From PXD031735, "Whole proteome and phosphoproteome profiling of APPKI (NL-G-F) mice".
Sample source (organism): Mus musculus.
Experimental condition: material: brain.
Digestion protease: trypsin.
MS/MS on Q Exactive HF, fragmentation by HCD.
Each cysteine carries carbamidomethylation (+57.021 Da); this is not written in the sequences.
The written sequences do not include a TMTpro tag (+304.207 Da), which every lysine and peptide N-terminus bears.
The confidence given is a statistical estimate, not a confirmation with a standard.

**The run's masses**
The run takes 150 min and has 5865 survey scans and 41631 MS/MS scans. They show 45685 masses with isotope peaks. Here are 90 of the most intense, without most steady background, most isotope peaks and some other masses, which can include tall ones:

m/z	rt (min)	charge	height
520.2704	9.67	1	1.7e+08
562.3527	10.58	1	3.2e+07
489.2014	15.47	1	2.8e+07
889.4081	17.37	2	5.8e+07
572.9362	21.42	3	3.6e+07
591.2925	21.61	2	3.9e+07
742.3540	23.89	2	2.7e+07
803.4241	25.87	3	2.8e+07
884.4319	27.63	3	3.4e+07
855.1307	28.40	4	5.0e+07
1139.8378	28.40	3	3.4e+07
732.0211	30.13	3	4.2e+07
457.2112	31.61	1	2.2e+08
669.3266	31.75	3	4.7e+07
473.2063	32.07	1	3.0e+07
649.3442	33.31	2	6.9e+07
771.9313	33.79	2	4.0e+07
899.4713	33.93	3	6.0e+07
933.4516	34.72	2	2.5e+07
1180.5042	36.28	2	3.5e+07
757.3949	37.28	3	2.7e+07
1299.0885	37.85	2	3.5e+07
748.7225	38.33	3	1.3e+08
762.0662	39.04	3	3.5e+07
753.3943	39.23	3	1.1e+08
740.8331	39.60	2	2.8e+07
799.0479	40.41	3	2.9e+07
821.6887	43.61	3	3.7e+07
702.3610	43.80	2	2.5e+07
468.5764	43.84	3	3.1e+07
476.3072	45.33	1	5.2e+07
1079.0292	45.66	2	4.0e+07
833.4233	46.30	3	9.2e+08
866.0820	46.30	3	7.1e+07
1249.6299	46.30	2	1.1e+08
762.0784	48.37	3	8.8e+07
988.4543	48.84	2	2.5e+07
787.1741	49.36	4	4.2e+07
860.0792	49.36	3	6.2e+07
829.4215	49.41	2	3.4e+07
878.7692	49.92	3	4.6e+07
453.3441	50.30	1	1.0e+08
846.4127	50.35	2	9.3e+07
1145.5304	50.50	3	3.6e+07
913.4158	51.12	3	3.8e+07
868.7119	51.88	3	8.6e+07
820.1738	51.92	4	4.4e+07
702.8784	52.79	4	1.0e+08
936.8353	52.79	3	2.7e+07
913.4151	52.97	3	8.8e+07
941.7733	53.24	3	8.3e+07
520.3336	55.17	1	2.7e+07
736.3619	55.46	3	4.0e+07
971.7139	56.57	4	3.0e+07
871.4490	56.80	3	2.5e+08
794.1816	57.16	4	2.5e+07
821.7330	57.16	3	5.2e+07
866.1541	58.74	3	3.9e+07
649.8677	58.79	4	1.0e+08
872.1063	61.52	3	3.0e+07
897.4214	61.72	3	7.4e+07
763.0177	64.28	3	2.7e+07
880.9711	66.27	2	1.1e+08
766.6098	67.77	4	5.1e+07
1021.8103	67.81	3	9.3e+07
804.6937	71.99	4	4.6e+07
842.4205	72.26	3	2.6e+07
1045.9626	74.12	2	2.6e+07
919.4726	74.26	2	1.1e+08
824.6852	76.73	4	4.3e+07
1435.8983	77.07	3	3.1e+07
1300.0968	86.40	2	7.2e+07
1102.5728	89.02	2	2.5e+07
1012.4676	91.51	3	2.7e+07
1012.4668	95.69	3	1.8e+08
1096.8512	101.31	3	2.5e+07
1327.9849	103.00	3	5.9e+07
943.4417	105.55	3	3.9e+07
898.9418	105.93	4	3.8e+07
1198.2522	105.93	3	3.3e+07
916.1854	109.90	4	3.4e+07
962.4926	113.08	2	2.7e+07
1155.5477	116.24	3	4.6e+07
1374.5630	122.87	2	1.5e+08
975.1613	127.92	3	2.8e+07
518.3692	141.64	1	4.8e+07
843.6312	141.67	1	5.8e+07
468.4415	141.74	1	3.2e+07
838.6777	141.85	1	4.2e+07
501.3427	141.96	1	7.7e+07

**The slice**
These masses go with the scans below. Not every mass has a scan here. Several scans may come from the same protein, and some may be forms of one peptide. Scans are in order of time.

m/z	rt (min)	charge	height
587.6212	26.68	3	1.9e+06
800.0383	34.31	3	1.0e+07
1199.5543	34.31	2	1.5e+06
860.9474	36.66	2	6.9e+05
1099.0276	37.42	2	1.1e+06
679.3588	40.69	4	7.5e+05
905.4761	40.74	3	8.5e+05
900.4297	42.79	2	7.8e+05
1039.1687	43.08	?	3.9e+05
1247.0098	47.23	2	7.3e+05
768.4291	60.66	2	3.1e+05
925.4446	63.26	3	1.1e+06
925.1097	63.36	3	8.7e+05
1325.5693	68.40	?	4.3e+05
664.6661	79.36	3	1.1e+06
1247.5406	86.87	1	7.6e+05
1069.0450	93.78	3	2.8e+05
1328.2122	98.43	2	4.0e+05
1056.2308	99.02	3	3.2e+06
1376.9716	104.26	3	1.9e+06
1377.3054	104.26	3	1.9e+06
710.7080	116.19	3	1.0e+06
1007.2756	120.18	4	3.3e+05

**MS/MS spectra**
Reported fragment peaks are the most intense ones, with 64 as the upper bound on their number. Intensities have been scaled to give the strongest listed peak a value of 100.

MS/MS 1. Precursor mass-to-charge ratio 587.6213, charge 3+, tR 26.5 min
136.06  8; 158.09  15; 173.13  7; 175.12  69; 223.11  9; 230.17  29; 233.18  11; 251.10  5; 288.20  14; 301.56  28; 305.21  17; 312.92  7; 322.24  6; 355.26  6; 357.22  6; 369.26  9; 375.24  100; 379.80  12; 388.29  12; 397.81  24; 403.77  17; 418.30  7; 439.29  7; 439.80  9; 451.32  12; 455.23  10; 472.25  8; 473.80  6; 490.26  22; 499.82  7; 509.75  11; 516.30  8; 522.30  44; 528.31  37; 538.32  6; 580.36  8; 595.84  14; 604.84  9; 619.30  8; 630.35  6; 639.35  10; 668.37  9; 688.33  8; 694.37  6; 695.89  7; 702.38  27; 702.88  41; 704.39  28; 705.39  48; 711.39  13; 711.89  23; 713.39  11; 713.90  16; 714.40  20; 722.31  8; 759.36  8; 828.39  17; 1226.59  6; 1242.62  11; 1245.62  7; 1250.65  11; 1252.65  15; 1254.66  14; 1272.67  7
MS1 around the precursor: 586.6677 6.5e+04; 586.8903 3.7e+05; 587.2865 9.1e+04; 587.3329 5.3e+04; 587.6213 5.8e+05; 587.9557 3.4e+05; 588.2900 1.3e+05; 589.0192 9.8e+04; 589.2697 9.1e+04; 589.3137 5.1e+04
Top candidate: KS(ph)AS(ph)EDSIR
Assignment confidence: secure
Protein: Sodium channel protein type 2 subunit alpha (Scn2a, B1AWN6)
Peak identities:
175.12	y1
288.20	y2
375.24	y3
490.26	y4
619.30	y5
369.26	b1²⁺
158.09	y1-NH3
357.22	y3-H2O
472.25	y4-H2O
688.33	y6-H3PO4
759.36	y7-H3PO4
403.77	b2-H3PO4²⁺
439.29	b3-H3PO4²⁺
305.21	intact tag

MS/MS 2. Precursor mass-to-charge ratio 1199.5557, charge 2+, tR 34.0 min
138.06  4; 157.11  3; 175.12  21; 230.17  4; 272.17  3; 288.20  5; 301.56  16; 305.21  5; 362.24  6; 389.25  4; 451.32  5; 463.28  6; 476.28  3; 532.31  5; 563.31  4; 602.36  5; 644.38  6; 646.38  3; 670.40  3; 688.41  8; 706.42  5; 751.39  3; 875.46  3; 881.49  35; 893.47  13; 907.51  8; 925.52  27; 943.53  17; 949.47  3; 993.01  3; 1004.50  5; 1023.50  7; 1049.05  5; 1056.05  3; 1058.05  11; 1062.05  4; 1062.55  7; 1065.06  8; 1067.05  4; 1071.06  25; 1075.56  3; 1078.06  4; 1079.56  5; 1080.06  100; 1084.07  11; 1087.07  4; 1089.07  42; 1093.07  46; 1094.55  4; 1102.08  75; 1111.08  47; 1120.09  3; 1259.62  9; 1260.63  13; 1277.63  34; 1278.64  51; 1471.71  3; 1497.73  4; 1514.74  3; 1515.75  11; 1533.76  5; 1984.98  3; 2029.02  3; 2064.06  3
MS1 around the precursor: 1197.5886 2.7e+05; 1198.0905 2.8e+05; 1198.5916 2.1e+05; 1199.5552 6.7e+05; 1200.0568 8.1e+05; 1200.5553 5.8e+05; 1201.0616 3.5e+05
Top candidate: GTS(ph)RPGT(ph)PSAEAASTSSTLR
Assignment confidence: probable
Lower-ranked matches: GTS(ph)RPGTPS(ph)AEAASTSSTLR [outside chance]
Protein: General transcription factor IIF subunit 1 (Gtf2f1, Q3THK3)
Peak identities, assuming the first:
175.12	y1
288.20	y2
389.25	y3
476.28	y4
563.31	y5
751.39	y7
893.47	y9
1277.63	y13
362.24	b1
463.28	b2
157.11	y1-H2O
875.46	y9-H2O
1004.50	y10-H2O
1259.62	y13-H2O
1514.74	y16-H3PO4
532.31	b3-H3PO4
688.41	b4-H3PO4
1023.50	b7-H3PO4
305.21	intact tag
1260.63	y13-H2O 13C
1278.64	y13 13C

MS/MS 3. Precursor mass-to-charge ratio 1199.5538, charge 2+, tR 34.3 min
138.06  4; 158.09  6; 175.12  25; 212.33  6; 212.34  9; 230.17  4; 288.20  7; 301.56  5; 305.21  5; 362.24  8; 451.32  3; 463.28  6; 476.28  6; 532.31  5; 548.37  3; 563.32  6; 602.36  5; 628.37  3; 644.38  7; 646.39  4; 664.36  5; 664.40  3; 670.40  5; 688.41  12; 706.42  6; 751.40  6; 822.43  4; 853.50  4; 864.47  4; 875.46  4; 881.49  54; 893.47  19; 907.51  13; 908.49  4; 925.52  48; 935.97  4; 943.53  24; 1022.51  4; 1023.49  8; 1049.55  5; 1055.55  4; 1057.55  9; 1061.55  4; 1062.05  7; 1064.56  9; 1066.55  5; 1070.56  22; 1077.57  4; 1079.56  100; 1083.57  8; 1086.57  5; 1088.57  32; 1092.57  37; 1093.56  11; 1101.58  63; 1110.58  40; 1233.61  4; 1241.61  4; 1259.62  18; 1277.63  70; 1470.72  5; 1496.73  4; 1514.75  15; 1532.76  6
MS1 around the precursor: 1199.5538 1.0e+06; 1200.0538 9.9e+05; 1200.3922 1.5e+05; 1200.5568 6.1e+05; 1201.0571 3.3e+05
Same precursor as scan 2 and at about the same time. The peaks in common include scan 2's b2, y1, y2, y4, y5, y7, y9 and y13.
Top candidate: GTS(ph)RPGT(ph)PSAEAASTSSTLR
Assignment confidence: favoured
Lower-ranked matches: GTS(ph)RPGTPS(ph)AEAASTSSTLR [outside chance]; GTSRPGT(ph)PS(ph)AEAASTSSTLR [outside chance]
Protein: General transcription factor IIF subunit 1 (Gtf2f1, Q3THK3)
Peak identities, assuming the first:
175.12	y1
288.20	y2
476.28	y4
563.32	y5
664.36	y6
751.40	y7
822.43	y8
893.47	y9
1022.51	y10
1093.56	y11
1277.63	y13
362.24	b1
463.28	b2
158.09	y1-NH3
875.46	y9-H2O
1259.62	y13-H2O
1514.75	y16-H3PO4
532.31	b3-H3PO4
688.41	b4-H3PO4
1023.49	b7-H3PO4
305.21	intact tag

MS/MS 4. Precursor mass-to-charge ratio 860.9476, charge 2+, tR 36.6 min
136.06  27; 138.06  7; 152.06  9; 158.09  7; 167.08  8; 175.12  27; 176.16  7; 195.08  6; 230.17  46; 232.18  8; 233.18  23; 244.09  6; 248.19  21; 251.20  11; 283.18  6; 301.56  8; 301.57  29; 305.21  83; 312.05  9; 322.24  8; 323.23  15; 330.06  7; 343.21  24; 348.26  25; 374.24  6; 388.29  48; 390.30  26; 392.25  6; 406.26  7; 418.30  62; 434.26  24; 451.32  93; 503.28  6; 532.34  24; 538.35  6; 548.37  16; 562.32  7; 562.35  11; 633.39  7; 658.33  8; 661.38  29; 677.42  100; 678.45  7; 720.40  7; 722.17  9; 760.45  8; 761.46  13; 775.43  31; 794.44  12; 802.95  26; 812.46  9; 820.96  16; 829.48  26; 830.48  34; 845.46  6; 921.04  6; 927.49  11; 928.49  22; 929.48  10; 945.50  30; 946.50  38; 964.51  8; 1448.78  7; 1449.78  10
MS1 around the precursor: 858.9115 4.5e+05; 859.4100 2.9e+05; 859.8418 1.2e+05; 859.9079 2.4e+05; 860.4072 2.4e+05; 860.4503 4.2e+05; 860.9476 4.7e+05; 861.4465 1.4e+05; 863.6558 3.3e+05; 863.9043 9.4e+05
Top candidate: LNENST(ph)PEK as its M+1 isotope
Assignment confidence: favoured
Protein: Sodium channel protein type 2 subunit alpha (Scn2a, B1AWN6), if the peptide is right
Peak identities:
451.32	y1
677.42	y3
418.30	b1
532.34	b2
661.38	b3
775.43	b4
562.35	y2-H2O
760.45	y4-H3PO4
945.50	b6-H3PO4
390.30	a1
633.39	a3
305.21	intact tag
761.46	y4-H3PO4 13C
946.50	b6-H3PO4 13C

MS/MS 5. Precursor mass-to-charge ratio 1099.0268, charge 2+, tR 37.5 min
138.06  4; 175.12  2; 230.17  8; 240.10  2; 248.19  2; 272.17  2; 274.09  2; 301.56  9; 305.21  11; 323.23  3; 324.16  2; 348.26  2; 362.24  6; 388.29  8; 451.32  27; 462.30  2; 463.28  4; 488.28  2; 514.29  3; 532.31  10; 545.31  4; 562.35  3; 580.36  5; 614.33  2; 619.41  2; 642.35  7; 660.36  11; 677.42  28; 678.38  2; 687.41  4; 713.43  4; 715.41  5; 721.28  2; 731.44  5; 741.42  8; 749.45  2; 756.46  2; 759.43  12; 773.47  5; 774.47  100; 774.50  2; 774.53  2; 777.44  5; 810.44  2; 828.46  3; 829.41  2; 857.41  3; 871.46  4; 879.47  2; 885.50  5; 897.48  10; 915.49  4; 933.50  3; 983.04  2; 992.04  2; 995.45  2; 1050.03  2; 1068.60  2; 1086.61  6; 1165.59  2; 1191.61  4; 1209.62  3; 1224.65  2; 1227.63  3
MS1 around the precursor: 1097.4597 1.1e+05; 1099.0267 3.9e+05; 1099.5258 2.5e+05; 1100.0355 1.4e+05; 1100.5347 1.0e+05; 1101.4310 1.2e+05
Top candidate: GTS(ph)QVSS(ph)PSQPPEK
Assignment confidence: uncertain
Lower-ranked matches: GTSQVS(ph)S(ph)PSQPPEK [outside chance]; GTS(ph)QVS(ph)SPSQPPEK [outside chance]
Protein: [F-actin]-monooxygenase MICAL3 (Mical3, Q8CJ19)
Peak identities, assuming the first:
451.32	y1
580.36	y2
677.42	y3
774.47	y4
1086.61	y7
362.24	b1
463.28	b2
857.41	b5
562.35	y2-H2O
756.46	y4-H2O
885.50	y5-NH3
1068.60	y7-H2O
532.31	b3-H3PO4
660.36	b4-H3PO4
759.43	b5-H3PO4
829.41	a5
324.16	internal-PPE
305.21	intact tag

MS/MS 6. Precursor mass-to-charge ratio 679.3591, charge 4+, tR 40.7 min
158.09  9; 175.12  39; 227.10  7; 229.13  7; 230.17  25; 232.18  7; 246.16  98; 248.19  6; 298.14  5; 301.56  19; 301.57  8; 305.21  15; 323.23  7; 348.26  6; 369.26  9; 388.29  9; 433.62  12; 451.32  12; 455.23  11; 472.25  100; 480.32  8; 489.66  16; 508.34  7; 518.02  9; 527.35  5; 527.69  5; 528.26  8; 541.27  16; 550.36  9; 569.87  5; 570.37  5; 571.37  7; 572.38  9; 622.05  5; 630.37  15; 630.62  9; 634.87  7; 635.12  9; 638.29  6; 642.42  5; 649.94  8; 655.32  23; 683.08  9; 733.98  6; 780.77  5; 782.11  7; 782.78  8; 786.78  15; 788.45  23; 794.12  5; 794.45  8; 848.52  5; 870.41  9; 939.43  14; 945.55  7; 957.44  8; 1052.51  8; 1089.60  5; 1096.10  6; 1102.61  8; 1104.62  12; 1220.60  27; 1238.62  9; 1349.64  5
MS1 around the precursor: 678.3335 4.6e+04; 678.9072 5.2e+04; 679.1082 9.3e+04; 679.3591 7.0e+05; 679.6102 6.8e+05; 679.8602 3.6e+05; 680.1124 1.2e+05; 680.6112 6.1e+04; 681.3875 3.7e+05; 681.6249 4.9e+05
Top candidate: KKEPAIS(ph)SQNS(ph)PEAR
Assignment confidence: probable
Lower-ranked matches: KKEPAISS(ph)QNS(ph)PEAR [outside chance]
Protein: Transcription elongation factor A protein 1 (Tcea1, P10711)
Peak identities, assuming the first:
175.12	y1
246.16	y2
472.25	y4
369.26	b1²⁺
649.94	b3²⁺
433.62	b3³⁺
733.98	b5²⁺
489.66	b5³⁺
527.35	b6³⁺
158.09	y1-NH3
229.13	y2-NH3
455.23	y4-NH3
541.27	y5-H3PO4
655.32	y6-H3PO4
870.41	y8-H3PO4
227.10	internal-EP
298.14	internal-EPA
305.21	intact tag
527.69	b6³⁺ 13C

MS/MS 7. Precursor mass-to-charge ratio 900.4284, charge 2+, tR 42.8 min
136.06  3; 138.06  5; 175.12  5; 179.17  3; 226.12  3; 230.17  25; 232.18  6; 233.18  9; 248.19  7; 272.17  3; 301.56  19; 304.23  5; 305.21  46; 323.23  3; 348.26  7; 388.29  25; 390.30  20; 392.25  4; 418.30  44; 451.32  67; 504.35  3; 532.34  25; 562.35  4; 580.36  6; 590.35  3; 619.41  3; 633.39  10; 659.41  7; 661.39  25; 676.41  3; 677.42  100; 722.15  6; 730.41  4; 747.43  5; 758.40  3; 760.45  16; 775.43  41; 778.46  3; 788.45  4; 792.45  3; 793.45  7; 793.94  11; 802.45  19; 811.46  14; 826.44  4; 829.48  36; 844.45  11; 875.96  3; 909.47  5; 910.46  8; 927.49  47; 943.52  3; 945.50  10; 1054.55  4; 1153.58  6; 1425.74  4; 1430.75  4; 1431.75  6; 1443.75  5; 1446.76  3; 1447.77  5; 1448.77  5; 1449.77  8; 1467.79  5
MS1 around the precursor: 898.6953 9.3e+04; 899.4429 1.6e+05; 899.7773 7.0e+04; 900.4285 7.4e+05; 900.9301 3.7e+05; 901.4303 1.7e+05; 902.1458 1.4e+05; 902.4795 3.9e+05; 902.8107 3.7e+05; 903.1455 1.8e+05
Top candidate: LNENS(ph)T(ph)PEK
Assignment confidence: secure
Protein: Sodium channel protein type 2 subunit alpha (Scn2a, B1AWN6)
Peak identities:
451.32	y1
580.36	y2
677.42	y3
418.30	b1
532.34	b2
661.39	b3
775.43	b4
562.35	y2-H2O
659.41	y3-H2O
760.45	y4-H3PO4
758.40	b4-NH3
844.45	b5-H3PO4
390.30	a1
504.35	a2
633.39	a3
747.43	a4
305.21	intact tag

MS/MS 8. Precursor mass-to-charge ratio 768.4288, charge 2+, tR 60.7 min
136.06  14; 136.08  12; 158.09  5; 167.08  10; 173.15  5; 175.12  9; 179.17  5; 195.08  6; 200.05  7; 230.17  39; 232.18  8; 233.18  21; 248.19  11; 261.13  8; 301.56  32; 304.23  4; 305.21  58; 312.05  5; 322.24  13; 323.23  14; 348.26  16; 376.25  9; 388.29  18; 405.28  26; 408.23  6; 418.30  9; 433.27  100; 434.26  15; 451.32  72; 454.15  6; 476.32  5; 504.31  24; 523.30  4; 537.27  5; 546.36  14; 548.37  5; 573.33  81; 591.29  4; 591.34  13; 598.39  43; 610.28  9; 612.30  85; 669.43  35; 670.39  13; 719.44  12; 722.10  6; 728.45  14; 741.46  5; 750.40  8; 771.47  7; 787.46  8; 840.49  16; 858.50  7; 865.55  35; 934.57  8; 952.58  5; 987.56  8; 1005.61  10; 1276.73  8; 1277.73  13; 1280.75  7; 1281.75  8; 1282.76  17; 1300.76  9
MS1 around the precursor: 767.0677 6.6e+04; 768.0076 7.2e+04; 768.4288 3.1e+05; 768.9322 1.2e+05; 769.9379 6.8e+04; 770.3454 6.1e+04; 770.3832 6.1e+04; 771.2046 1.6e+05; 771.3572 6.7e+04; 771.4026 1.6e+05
Top candidate: QAS(ph)PVAFK
Assignment confidence: secure
Protein: Neuropeptide Y receptor type 1 (Npy1r, Q04573)
Peak identities:
451.32	y1
598.39	y2
669.43	y3
865.55	y5
433.27	b1
504.31	b2
934.57	y6-H3PO4
1005.61	y7-H3PO4
573.33	b3-H3PO4
670.39	b4-H3PO4
840.49	b6-H3PO4
987.56	b7-H3PO4
405.28	a1
476.32	a2
719.44	prec-H3PO4²⁺
305.21	intact tag

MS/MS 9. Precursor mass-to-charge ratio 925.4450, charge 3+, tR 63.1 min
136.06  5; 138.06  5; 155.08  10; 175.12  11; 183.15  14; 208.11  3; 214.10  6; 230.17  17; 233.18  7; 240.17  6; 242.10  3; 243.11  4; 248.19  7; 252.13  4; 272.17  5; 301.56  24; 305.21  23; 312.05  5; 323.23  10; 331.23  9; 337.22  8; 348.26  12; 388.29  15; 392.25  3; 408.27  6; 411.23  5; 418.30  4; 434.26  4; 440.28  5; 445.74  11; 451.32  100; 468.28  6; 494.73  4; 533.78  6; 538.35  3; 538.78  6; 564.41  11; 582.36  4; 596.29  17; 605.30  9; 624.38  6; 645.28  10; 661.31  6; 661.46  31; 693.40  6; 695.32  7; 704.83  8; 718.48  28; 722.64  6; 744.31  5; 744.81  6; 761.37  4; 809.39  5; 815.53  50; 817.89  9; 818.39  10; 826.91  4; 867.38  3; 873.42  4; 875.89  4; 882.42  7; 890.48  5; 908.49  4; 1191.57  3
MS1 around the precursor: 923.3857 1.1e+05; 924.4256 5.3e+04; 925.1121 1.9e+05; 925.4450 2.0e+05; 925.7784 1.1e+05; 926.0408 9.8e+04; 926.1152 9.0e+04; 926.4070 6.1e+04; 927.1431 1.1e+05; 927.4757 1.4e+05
Top candidate: YRS(ph)QS(ph)GEDESLNQPGPIK as its M+1 isotope
Assignment confidence: favoured
Lower-ranked matches: YRS(ph)QSGEDES(ph)LNQPGPIK as its M+1 isotope [outside chance]
Protein: Peroxisomal ATPase PEX1 (Pex1, Q5BL07)
Peak identities, assuming the first:
451.32	y1
564.41	y2
661.46	y3
331.23	y3²⁺
718.48	y4
815.53	y5
408.27	y5²⁺
468.28	b1
624.38	b2
693.40	b3-H3PO4
411.23	b4-H3PO4²⁺
494.73	b5-H3PO4²⁺
645.28	b8-H3PO4²⁺
440.28	a1
155.08	internal-PG
243.11	internal-NQ
252.13	internal-PGP
305.21	intact tag

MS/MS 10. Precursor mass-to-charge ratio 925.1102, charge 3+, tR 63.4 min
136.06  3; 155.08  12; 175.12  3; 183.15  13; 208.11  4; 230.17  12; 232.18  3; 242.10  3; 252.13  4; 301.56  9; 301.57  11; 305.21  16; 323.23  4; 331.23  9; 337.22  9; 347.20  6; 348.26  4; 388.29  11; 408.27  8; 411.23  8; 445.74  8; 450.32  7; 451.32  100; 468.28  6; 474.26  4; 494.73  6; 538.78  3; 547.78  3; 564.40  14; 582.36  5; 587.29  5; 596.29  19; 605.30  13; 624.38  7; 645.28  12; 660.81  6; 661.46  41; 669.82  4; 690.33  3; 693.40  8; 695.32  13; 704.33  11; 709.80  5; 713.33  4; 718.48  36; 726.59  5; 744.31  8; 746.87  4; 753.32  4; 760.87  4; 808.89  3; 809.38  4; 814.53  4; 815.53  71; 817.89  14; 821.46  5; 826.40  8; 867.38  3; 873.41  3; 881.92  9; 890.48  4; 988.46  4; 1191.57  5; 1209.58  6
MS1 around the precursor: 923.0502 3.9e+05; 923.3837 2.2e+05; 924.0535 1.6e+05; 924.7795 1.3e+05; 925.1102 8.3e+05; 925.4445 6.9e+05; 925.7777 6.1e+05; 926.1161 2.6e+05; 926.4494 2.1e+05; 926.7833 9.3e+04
Top candidate: YRS(ph)QSGEDES(ph)LNQPGPIK
Assignment confidence: probable
Lower-ranked matches: YRS(ph)QS(ph)GEDESLNQPGPIK [outside chance]
Protein: Peroxisomal ATPase PEX1 (Pex1, Q5BL07)
Peak identities, assuming the first:
451.32	y1
564.40	y2
661.46	y3
331.23	y3²⁺
718.48	y4
815.53	y5
408.27	y5²⁺
468.28	b1
624.38	b2
693.40	b3-H3PO4
347.20	b3-H3PO4²⁺
821.46	b4-H3PO4
411.23	b4-H3PO4²⁺
988.46	b5-H2O
494.73	b5-H2O²⁺
547.78	b7-H3PO4²⁺
1209.58	b8-H3PO4
605.30	b8-H3PO4²⁺
645.28	b8-H2O²⁺
669.82	b9-H3PO4²⁺
709.80	b9-H2O²⁺
753.32	b10-H3PO4²⁺
155.08	internal-PG
252.13	internal-PGP
305.21	intact tag

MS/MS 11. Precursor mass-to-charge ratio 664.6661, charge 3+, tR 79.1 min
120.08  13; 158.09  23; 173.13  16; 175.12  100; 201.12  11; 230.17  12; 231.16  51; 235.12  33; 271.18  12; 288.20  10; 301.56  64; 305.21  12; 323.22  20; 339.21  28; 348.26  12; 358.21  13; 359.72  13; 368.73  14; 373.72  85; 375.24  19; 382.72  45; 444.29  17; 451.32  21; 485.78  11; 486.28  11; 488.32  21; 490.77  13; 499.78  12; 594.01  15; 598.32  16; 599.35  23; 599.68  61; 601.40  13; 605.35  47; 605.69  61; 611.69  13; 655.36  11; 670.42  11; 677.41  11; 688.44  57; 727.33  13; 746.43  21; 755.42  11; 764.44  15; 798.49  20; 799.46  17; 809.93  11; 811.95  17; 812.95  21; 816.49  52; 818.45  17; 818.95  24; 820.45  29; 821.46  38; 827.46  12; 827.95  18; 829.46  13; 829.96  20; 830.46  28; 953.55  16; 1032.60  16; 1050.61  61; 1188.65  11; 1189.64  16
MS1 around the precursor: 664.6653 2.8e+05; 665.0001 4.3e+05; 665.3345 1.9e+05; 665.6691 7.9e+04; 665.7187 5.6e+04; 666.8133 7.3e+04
Top candidate: RFS(ph)S(ph)PHQSLLSIR
Assignment confidence: probable
Protein: Sodium channel protein type 2 subunit alpha (Scn2a, B1AWN6)
Peak identities:
175.12	y1
288.20	y2
375.24	y3
488.32	y4
601.40	y5
688.44	y6
816.49	y7
953.55	y8
1050.61	y9
231.16	b1²⁺
158.09	y1-NH3
271.18	y2-NH3
358.21	y3-NH3
670.42	y6-H2O
798.49	y7-H2O
799.46	y7-NH3
1032.60	y9-H2O
677.41	b3-H3PO4
339.21	b3-H3PO4²⁺
120.08	immonium F
305.21	intact tag

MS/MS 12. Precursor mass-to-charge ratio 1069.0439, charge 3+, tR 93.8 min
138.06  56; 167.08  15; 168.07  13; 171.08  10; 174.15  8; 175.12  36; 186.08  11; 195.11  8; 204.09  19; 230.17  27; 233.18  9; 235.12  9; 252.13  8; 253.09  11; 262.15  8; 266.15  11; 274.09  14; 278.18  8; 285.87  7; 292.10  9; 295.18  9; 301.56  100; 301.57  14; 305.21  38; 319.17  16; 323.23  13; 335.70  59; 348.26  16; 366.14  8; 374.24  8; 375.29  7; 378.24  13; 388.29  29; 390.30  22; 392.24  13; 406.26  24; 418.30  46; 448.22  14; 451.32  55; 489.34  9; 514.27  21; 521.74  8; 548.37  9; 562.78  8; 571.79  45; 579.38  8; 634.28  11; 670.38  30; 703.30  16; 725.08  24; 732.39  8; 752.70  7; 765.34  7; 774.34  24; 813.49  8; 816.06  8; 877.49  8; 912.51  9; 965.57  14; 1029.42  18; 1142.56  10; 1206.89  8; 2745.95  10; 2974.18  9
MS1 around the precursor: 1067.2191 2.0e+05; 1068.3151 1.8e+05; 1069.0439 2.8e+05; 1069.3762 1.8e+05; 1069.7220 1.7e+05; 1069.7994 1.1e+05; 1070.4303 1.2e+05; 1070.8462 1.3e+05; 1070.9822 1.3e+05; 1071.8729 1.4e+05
Top candidate: IHDLEDDLEM(ox)S(ph)S(ph)DAS(ph)DAS(ph)GEEGSR
Assignment confidence: probable
Protein: General transcription factor IIF subunit 1 (Gtf2f1, Q3THK3)
Peak identities:
175.12	y1
262.15	y2
319.17	y3
448.22	y4
634.28	y6
418.30	b1
278.18	b2²⁺
670.38	b3
335.70	b3²⁺
392.24	b4²⁺
912.51	b5
514.27	b6²⁺
1142.56	b7
571.79	b7²⁺
703.30	y7-H3PO4
774.34	y8-H3PO4
562.78	b7-H2O²⁺
390.30	a1
305.21	intact tag

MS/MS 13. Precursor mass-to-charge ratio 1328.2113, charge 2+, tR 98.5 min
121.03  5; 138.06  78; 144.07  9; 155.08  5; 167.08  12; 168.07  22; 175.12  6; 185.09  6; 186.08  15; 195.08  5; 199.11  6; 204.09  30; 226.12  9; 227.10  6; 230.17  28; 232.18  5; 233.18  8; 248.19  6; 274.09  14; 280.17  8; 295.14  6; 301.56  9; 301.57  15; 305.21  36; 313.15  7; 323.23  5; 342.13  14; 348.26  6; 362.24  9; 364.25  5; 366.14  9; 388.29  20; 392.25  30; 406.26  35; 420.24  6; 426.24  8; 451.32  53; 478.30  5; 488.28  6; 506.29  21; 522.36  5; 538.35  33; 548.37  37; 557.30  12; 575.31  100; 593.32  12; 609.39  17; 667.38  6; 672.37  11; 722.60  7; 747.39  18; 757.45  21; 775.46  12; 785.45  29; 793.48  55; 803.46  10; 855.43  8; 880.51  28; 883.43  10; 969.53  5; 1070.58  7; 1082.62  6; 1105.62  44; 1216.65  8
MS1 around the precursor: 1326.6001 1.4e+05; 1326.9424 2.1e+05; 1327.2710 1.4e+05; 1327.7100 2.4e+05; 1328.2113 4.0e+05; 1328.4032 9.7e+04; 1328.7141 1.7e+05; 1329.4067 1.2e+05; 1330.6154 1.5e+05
Top candidate: SNS(ph)PLPSIQLQPQSPSASK as its M+1 isotope
Assignment confidence: probable
Lower-ranked matches: SNSPLPS(ph)IQLQPQSPSASK as its M+1 isotope [outside chance]
Protein: Protocadherin 1 (Pcdh1, F7BJK1)
Peak identities, assuming the first:
451.32	y1
538.35	y2
609.39	y3
793.48	y5
880.51	y6
1105.62	y8
392.25	b1
506.29	b2
883.43	b5
775.46	y5-H2O
1216.65	y9-NH3
488.28	b2-H2O
575.31	b3-H3PO4
672.37	b4-H3PO4
785.45	b5-H3PO4
969.53	b7-H3PO4
1082.62	b8-H3PO4
364.25	a1
478.30	a2
855.43	a5
167.08	internal-PS-H2O
185.09	internal-PS
226.12	internal-QP
295.14	internal-PQS-H2O
313.15	internal-PQS
426.24	internal-PSIQ
667.38	internal-PSIQLQ
305.21	intact tag

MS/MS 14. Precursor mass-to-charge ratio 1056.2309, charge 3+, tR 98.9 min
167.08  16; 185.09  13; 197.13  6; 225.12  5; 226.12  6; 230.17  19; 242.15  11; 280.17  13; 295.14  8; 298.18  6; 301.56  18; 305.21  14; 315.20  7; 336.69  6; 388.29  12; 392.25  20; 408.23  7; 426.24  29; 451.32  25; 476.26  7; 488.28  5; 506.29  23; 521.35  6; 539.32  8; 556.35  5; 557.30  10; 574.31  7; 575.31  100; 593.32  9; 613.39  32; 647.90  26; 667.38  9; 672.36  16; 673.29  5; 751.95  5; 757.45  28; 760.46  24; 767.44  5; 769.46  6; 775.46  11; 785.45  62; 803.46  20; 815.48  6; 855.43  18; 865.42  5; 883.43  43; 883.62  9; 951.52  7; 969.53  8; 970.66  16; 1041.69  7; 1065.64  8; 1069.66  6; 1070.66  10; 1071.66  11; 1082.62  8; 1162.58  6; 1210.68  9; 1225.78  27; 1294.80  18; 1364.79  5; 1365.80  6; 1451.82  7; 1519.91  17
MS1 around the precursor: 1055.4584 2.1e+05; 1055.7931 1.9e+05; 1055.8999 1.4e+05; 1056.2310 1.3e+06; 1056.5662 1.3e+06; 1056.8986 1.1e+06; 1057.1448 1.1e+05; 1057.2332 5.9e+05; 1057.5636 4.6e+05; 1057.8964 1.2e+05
Top candidate: SNS(ph)PLPSIQLQPQS(ph)PSASKK
Assignment confidence: secure
Protein: Protocadherin 1 (Pcdh1, F7BJK1)
Peak identities:
451.32	y1
883.62	y2
970.66	y3
1041.69	y4
521.35	y4²⁺
1225.78	y6
613.39	y6²⁺
392.25	b1
506.29	b2
673.29	b3
883.43	b5
1294.80	y7-H3PO4
647.90	y7-H3PO4²⁺
1519.91	y9-H3PO4
760.46	y9-H3PO4²⁺
488.28	b2-H2O
575.31	b3-H3PO4
672.36	b4-H3PO4
785.45	b5-H3PO4
865.42	b5-H2O
969.53	b7-H3PO4
1082.62	b8-H3PO4
1162.58	b8-H2O
1210.68	b9-H3PO4
1451.82	b11-H3PO4
855.43	a5
167.08	internal-PS-H2O
185.09	internal-PS
226.12	internal-QP
242.15	internal-IQ
280.17	internal-LPS-H2O
298.18	internal-LPS
426.24	internal-PSIQ
539.32	internal-PSIQL
667.38	internal-PSIQLQ
775.46	internal-PSASK
305.21	intact tag

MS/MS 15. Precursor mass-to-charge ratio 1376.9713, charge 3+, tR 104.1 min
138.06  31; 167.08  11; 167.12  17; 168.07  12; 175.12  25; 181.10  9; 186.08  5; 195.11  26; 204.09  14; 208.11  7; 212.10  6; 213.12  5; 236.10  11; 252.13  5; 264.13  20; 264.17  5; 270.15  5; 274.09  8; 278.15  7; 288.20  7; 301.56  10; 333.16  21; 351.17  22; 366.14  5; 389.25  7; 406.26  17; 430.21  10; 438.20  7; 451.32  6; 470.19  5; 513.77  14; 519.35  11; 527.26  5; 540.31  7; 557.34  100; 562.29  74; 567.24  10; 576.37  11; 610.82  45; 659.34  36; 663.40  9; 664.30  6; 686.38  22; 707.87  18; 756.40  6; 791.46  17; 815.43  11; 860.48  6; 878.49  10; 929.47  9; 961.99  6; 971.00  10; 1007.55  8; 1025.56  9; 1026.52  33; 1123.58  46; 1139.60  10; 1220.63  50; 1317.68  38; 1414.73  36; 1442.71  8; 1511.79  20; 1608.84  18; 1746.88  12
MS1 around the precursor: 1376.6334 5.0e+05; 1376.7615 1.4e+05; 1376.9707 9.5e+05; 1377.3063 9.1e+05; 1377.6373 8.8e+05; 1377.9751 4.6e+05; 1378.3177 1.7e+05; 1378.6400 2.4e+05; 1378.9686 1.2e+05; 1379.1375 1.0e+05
Top candidate: TLGSQSFNTSDSTM(ox)LT(ph)PPSS(ph)PPPPPPPNEEPATLR as its M+1 isotope
Assignment confidence: outside chance
Lower-ranked matches: TLGSQSFNTSDS(ph)TM(ox)LTPPSS(ph)PPPPPPPNEEPATLR as its M+1 isotope [outside chance]; TLGSQSFNTSDS(ph)TM(ox)LT(ph)PPSSPPPPPPPNEEPATLR as its M+1 isotope [outside chance]; TLGSQSFNTSDSTM(ox)LTPPS(ph)S(ph)PPPPPPPNEEPATLR as its M+1 isotope [outside chance]
Protein: [F-actin]-monooxygenase MICAL3 (Mical3, Q8CJ19), if the peptide is right
Peak identities, assuming the first:
175.12	y1
288.20	y2
389.25	y3
557.34	y5
686.38	y6
815.43	y7
929.47	y8
1026.52	y9
513.77	y9²⁺
1123.58	y10
562.29	y10²⁺
1220.63	y11
610.82	y11²⁺
1317.68	y12
659.34	y12²⁺
1414.73	y13
707.87	y13²⁺
1511.79	y14
756.40	y14²⁺
1608.84	y15
406.26	b1
519.35	b2
576.37	b3
663.40	b4
791.46	b5
878.49	b6
1025.56	b7
1139.60	b8
1442.71	b11
540.31	y5-NH3
860.48	b6-H2O
1007.55	b7-H2O
167.12	internal-PP-CO
195.11	internal-PP
212.10	internal-PN
252.13	internal-PAT-H2O
270.15	internal-PAT
438.20	internal-PPNE
470.19	internal-PNEE
567.24	internal-PPNEE
664.30	internal-PPPNEE

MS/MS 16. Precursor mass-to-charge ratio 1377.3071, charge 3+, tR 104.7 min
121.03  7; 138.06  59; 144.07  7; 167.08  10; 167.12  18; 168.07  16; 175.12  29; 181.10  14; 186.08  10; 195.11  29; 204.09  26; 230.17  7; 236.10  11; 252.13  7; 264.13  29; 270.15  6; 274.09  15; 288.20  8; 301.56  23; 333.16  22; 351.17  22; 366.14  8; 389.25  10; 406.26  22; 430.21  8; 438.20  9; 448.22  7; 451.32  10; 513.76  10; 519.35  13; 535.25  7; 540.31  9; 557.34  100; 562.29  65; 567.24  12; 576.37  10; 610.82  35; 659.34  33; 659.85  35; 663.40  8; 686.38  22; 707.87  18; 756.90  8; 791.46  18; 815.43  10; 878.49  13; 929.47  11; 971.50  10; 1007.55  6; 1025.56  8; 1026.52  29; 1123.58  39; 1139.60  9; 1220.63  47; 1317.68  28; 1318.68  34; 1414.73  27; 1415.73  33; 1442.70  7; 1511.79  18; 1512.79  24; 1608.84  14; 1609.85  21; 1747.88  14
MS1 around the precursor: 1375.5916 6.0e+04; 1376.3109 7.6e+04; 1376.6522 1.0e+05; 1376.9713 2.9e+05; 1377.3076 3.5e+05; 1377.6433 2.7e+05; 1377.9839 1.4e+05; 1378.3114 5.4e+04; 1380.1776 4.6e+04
Top candidate: TLGSQSFNTSDSTM(ox)LT(ph)PPSS(ph)PPPPPPPNEEPATLR as its M+2 isotope
Assignment confidence: outside chance
Lower-ranked matches: TLGSQSFNTSDS(ph)TM(ox)LTPPSS(ph)PPPPPPPNEEPATLR as its M+2 isotope [outside chance]; TLGSQSFNTSDS(ph)TM(ox)LT(ph)PPSSPPPPPPPNEEPATLR as its M+2 isotope [outside chance]; TLGSQSFNTSDSTM(ox)LTPPS(ph)S(ph)PPPPPPPNEEPATLR as its M+2 isotope [outside chance]
Protein: [F-actin]-monooxygenase MICAL3 (Mical3, Q8CJ19), if the peptide is right
Peak identities, assuming the first:
175.12	y1
288.20	y2
389.25	y3
557.34	y5
686.38	y6
815.43	y7
929.47	y8
1026.52	y9
513.76	y9²⁺
1123.58	y10
562.29	y10²⁺
1220.63	y11
610.82	y11²⁺
1317.68	y12
659.34	y12²⁺
1414.73	y13
707.87	y13²⁺
1511.79	y14
1608.84	y15
406.26	b1
519.35	b2
576.37	b3
663.40	b4
791.46	b5
878.49	b6
1025.56	b7
1139.60	b8
1442.70	b11
540.31	y5-NH3
1007.55	b7-H2O
167.12	internal-PP-CO
195.11	internal-PP
252.13	internal-PAT-H2O
270.15	internal-PAT
438.20	internal-PPNE
535.25	internal-PPPNE
567.24	internal-PPNEE
659.85	y12²⁺ 13C
1318.68	y12 13C
1415.73	y13 13C
1512.79	y14 13C
1609.85	y15 13C

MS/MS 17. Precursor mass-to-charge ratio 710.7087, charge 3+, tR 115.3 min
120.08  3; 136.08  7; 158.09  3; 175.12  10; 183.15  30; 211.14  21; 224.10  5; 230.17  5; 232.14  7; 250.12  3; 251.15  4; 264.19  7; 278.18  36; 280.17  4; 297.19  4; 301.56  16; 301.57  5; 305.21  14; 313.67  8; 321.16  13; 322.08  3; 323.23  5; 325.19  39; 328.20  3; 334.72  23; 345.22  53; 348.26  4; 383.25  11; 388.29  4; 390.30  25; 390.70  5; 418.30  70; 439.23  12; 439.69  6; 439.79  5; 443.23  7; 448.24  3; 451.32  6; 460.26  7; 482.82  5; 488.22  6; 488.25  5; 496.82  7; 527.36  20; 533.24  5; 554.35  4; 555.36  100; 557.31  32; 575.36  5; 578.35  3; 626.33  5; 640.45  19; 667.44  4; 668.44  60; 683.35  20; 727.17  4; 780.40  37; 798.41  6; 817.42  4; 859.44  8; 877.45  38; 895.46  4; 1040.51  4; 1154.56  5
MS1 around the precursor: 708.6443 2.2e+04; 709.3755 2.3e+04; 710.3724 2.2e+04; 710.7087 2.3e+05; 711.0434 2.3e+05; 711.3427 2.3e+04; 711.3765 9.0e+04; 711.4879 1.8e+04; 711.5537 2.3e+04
Top candidate: IHLPLNYPPGS(ph)PDLGR
Assignment confidence: secure
Protein: Protocadherin 1 (Pcdh1, F7BJK1)
Peak identities:
175.12	y1
232.14	y2
345.22	y3
460.26	y4
557.31	y5
439.69	y8²⁺
488.22	y9²⁺
418.30	b1
555.36	b2
278.18	b2²⁺
668.44	b3
334.72	b3²⁺
383.25	b4²⁺
439.79	b5²⁺
496.82	b6²⁺
578.35	b7²⁺
158.09	y1-NH3
328.20	y3-NH3
443.23	y4-NH3
626.33	y6-H3PO4
313.67	y6-H3PO4²⁺
683.35	y7-H3PO4
780.40	y8-H3PO4
390.70	y8-H3PO4²⁺
877.45	y9-H3PO4
439.23	y9-H3PO4²⁺
1040.51	y10-H3PO4
1154.56	y11-H3PO4
390.30	a1
527.36	a2
640.45	a3
183.15	internal-LP-CO
211.14	internal-LP
251.15	internal-HL
322.08	internal-PGS(ph)
325.19	internal-PLN
488.25	internal-PLNY
136.08	immonium Y
305.21	intact tag

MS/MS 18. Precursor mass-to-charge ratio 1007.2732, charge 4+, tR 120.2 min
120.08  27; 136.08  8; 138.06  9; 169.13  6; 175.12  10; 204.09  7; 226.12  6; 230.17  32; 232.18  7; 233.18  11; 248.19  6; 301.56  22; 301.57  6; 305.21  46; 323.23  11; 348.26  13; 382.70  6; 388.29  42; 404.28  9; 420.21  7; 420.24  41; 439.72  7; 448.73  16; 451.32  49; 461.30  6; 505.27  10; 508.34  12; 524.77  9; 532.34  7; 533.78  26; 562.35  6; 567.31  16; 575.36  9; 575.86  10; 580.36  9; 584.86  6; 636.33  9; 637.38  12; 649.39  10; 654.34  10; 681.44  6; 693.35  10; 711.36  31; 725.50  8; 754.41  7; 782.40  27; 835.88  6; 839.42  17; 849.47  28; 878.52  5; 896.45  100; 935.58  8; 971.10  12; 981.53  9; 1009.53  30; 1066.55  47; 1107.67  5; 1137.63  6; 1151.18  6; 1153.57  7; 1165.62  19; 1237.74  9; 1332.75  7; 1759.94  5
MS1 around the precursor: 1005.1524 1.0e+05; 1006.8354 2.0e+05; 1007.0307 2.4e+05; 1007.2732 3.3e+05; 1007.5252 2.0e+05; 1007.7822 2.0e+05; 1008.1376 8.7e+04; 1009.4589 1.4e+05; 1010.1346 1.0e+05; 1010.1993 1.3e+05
Top candidate: DFSGAGGIGVFSESSSVASKLS(ph)SKS(ph)EK as its M+1 isotope
Assignment confidence: outside chance
Lower-ranked matches: DFSGAGGIGVFSESSSVAS(ph)KLSSKS(ph)EK as its M+1 isotope [outside chance]; DFSGAGGIGVFSESSS(ph)VASKLSSKS(ph)EK as its M+1 isotope [outside chance]; DFSGAGGIGVFSES(ph)SSVASKLSSKS(ph)EK as its M+1 isotope [outside chance]
Protein: Sodium channel protein type 2 subunit alpha (Scn2a, B1AWN6), if the peptide is right
Peak identities, assuming the first:
451.32	y1
580.36	y2
420.24	b1
567.31	b2
654.34	b3
711.36	b4
782.40	b5
839.42	b6
896.45	b7
1009.53	b8
1066.55	b9
1165.62	b10
562.35	y2-H2O
649.39	y3-H3PO4
584.86	y5-H3PO4²⁺
981.53	y8-NH3²⁺
636.33	b3-H2O
693.35	b4-H2O
754.41	a5
1137.63	a10
120.08	immonium F
305.21	intact tag

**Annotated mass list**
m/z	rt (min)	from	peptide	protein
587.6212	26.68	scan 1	KS(ph)AS(ph)EDSIR	Scn2a
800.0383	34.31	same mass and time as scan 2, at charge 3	GTS(ph)RPGT(ph)PSAEAASTSSTLR (site uncertain)	Gtf2f1
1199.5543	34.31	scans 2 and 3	GTS(ph)RPGT(ph)PSAEAASTSSTLR (site uncertain)	Gtf2f1
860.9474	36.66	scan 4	LNENST(ph)PEK as its M+1 isotope (uncertain)	Scn2a, if the peptide is right
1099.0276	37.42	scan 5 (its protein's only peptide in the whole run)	GTS(ph)QVSS(ph)PSQPPEK (site uncertain)	Mical3 (rests on one peptide)
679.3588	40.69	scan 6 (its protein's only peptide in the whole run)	KKEPAIS(ph)SQNS(ph)PEAR (site uncertain)	Tcea1 (rests on one peptide)
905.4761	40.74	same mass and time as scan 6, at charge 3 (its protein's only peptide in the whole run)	KKEPAIS(ph)SQNS(ph)PEAR (site uncertain)	Tcea1 (rests on one peptide)
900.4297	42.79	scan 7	LNENS(ph)T(ph)PEK	Scn2a
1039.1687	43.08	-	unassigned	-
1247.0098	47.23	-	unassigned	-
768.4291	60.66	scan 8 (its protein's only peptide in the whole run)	QAS(ph)PVAFK	Npy1r (rests on one peptide)
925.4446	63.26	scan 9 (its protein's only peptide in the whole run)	YRS(ph)QS(ph)GEDESLNQPGPIK as its M+1 isotope (site uncertain)	Pex1 (rests on one peptide)
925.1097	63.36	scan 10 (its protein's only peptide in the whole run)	YRS(ph)QSGEDES(ph)LNQPGPIK (site uncertain)	Pex1 (rests on one peptide)
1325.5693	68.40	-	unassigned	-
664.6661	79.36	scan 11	RFS(ph)S(ph)PHQSLLSIR	Scn2a
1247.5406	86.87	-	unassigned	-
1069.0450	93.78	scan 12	IHDLEDDLEM(ox)S(ph)S(ph)DAS(ph)DAS(ph)GEEGSR	Gtf2f1
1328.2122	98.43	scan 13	SNS(ph)PLPSIQLQPQSPSASK as its M+1 isotope (site uncertain)	Pcdh1
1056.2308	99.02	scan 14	SNS(ph)PLPSIQLQPQS(ph)PSASKK	Pcdh1
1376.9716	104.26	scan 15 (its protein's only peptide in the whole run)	TLGSQSFNTSDSTM(ox)LT(ph)PPSS(ph)PPPPPPPNEEPATLR as its M+1 isotope (only a guess)	Mical3, if the peptide is right (rests on one peptide)
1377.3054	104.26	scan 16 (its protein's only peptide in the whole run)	TLGSQSFNTSDSTM(ox)LT(ph)PPSS(ph)PPPPPPPNEEPATLR as its M+2 isotope (only a guess)	Mical3, if the peptide is right (rests on one peptide)
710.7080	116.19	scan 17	IHLPLNYPPGS(ph)PDLGR	Pcdh1
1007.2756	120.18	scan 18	DFSGAGGIGVFSESSSVASKLS(ph)SKS(ph)EK as its M+1 isotope (only a guess)	Scn2a, if the peptide is right

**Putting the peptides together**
- Scans 1, 7 and 11: 3 peptides of Sodium channel protein type 2 subunit alpha (Scn2a, B1AWN6). These scans cover residues 525-533, 551-563 and 1955-1963 of its 2006 residues. Scans 4 and 18 may belong here too.
- Scans 2, 3 and 12: 2 peptides of General transcription factor IIF subunit 1 (Gtf2f1, Q3THK3). These scans cover residues 207-230 and 383-402 of its 508 residues.
- Scans 13, 14 and 17: 3 peptides of Protocadherin 1 (Pcdh1, F7BJK1). These scans cover residues 791-806 and 810-829 of its 1077 residues.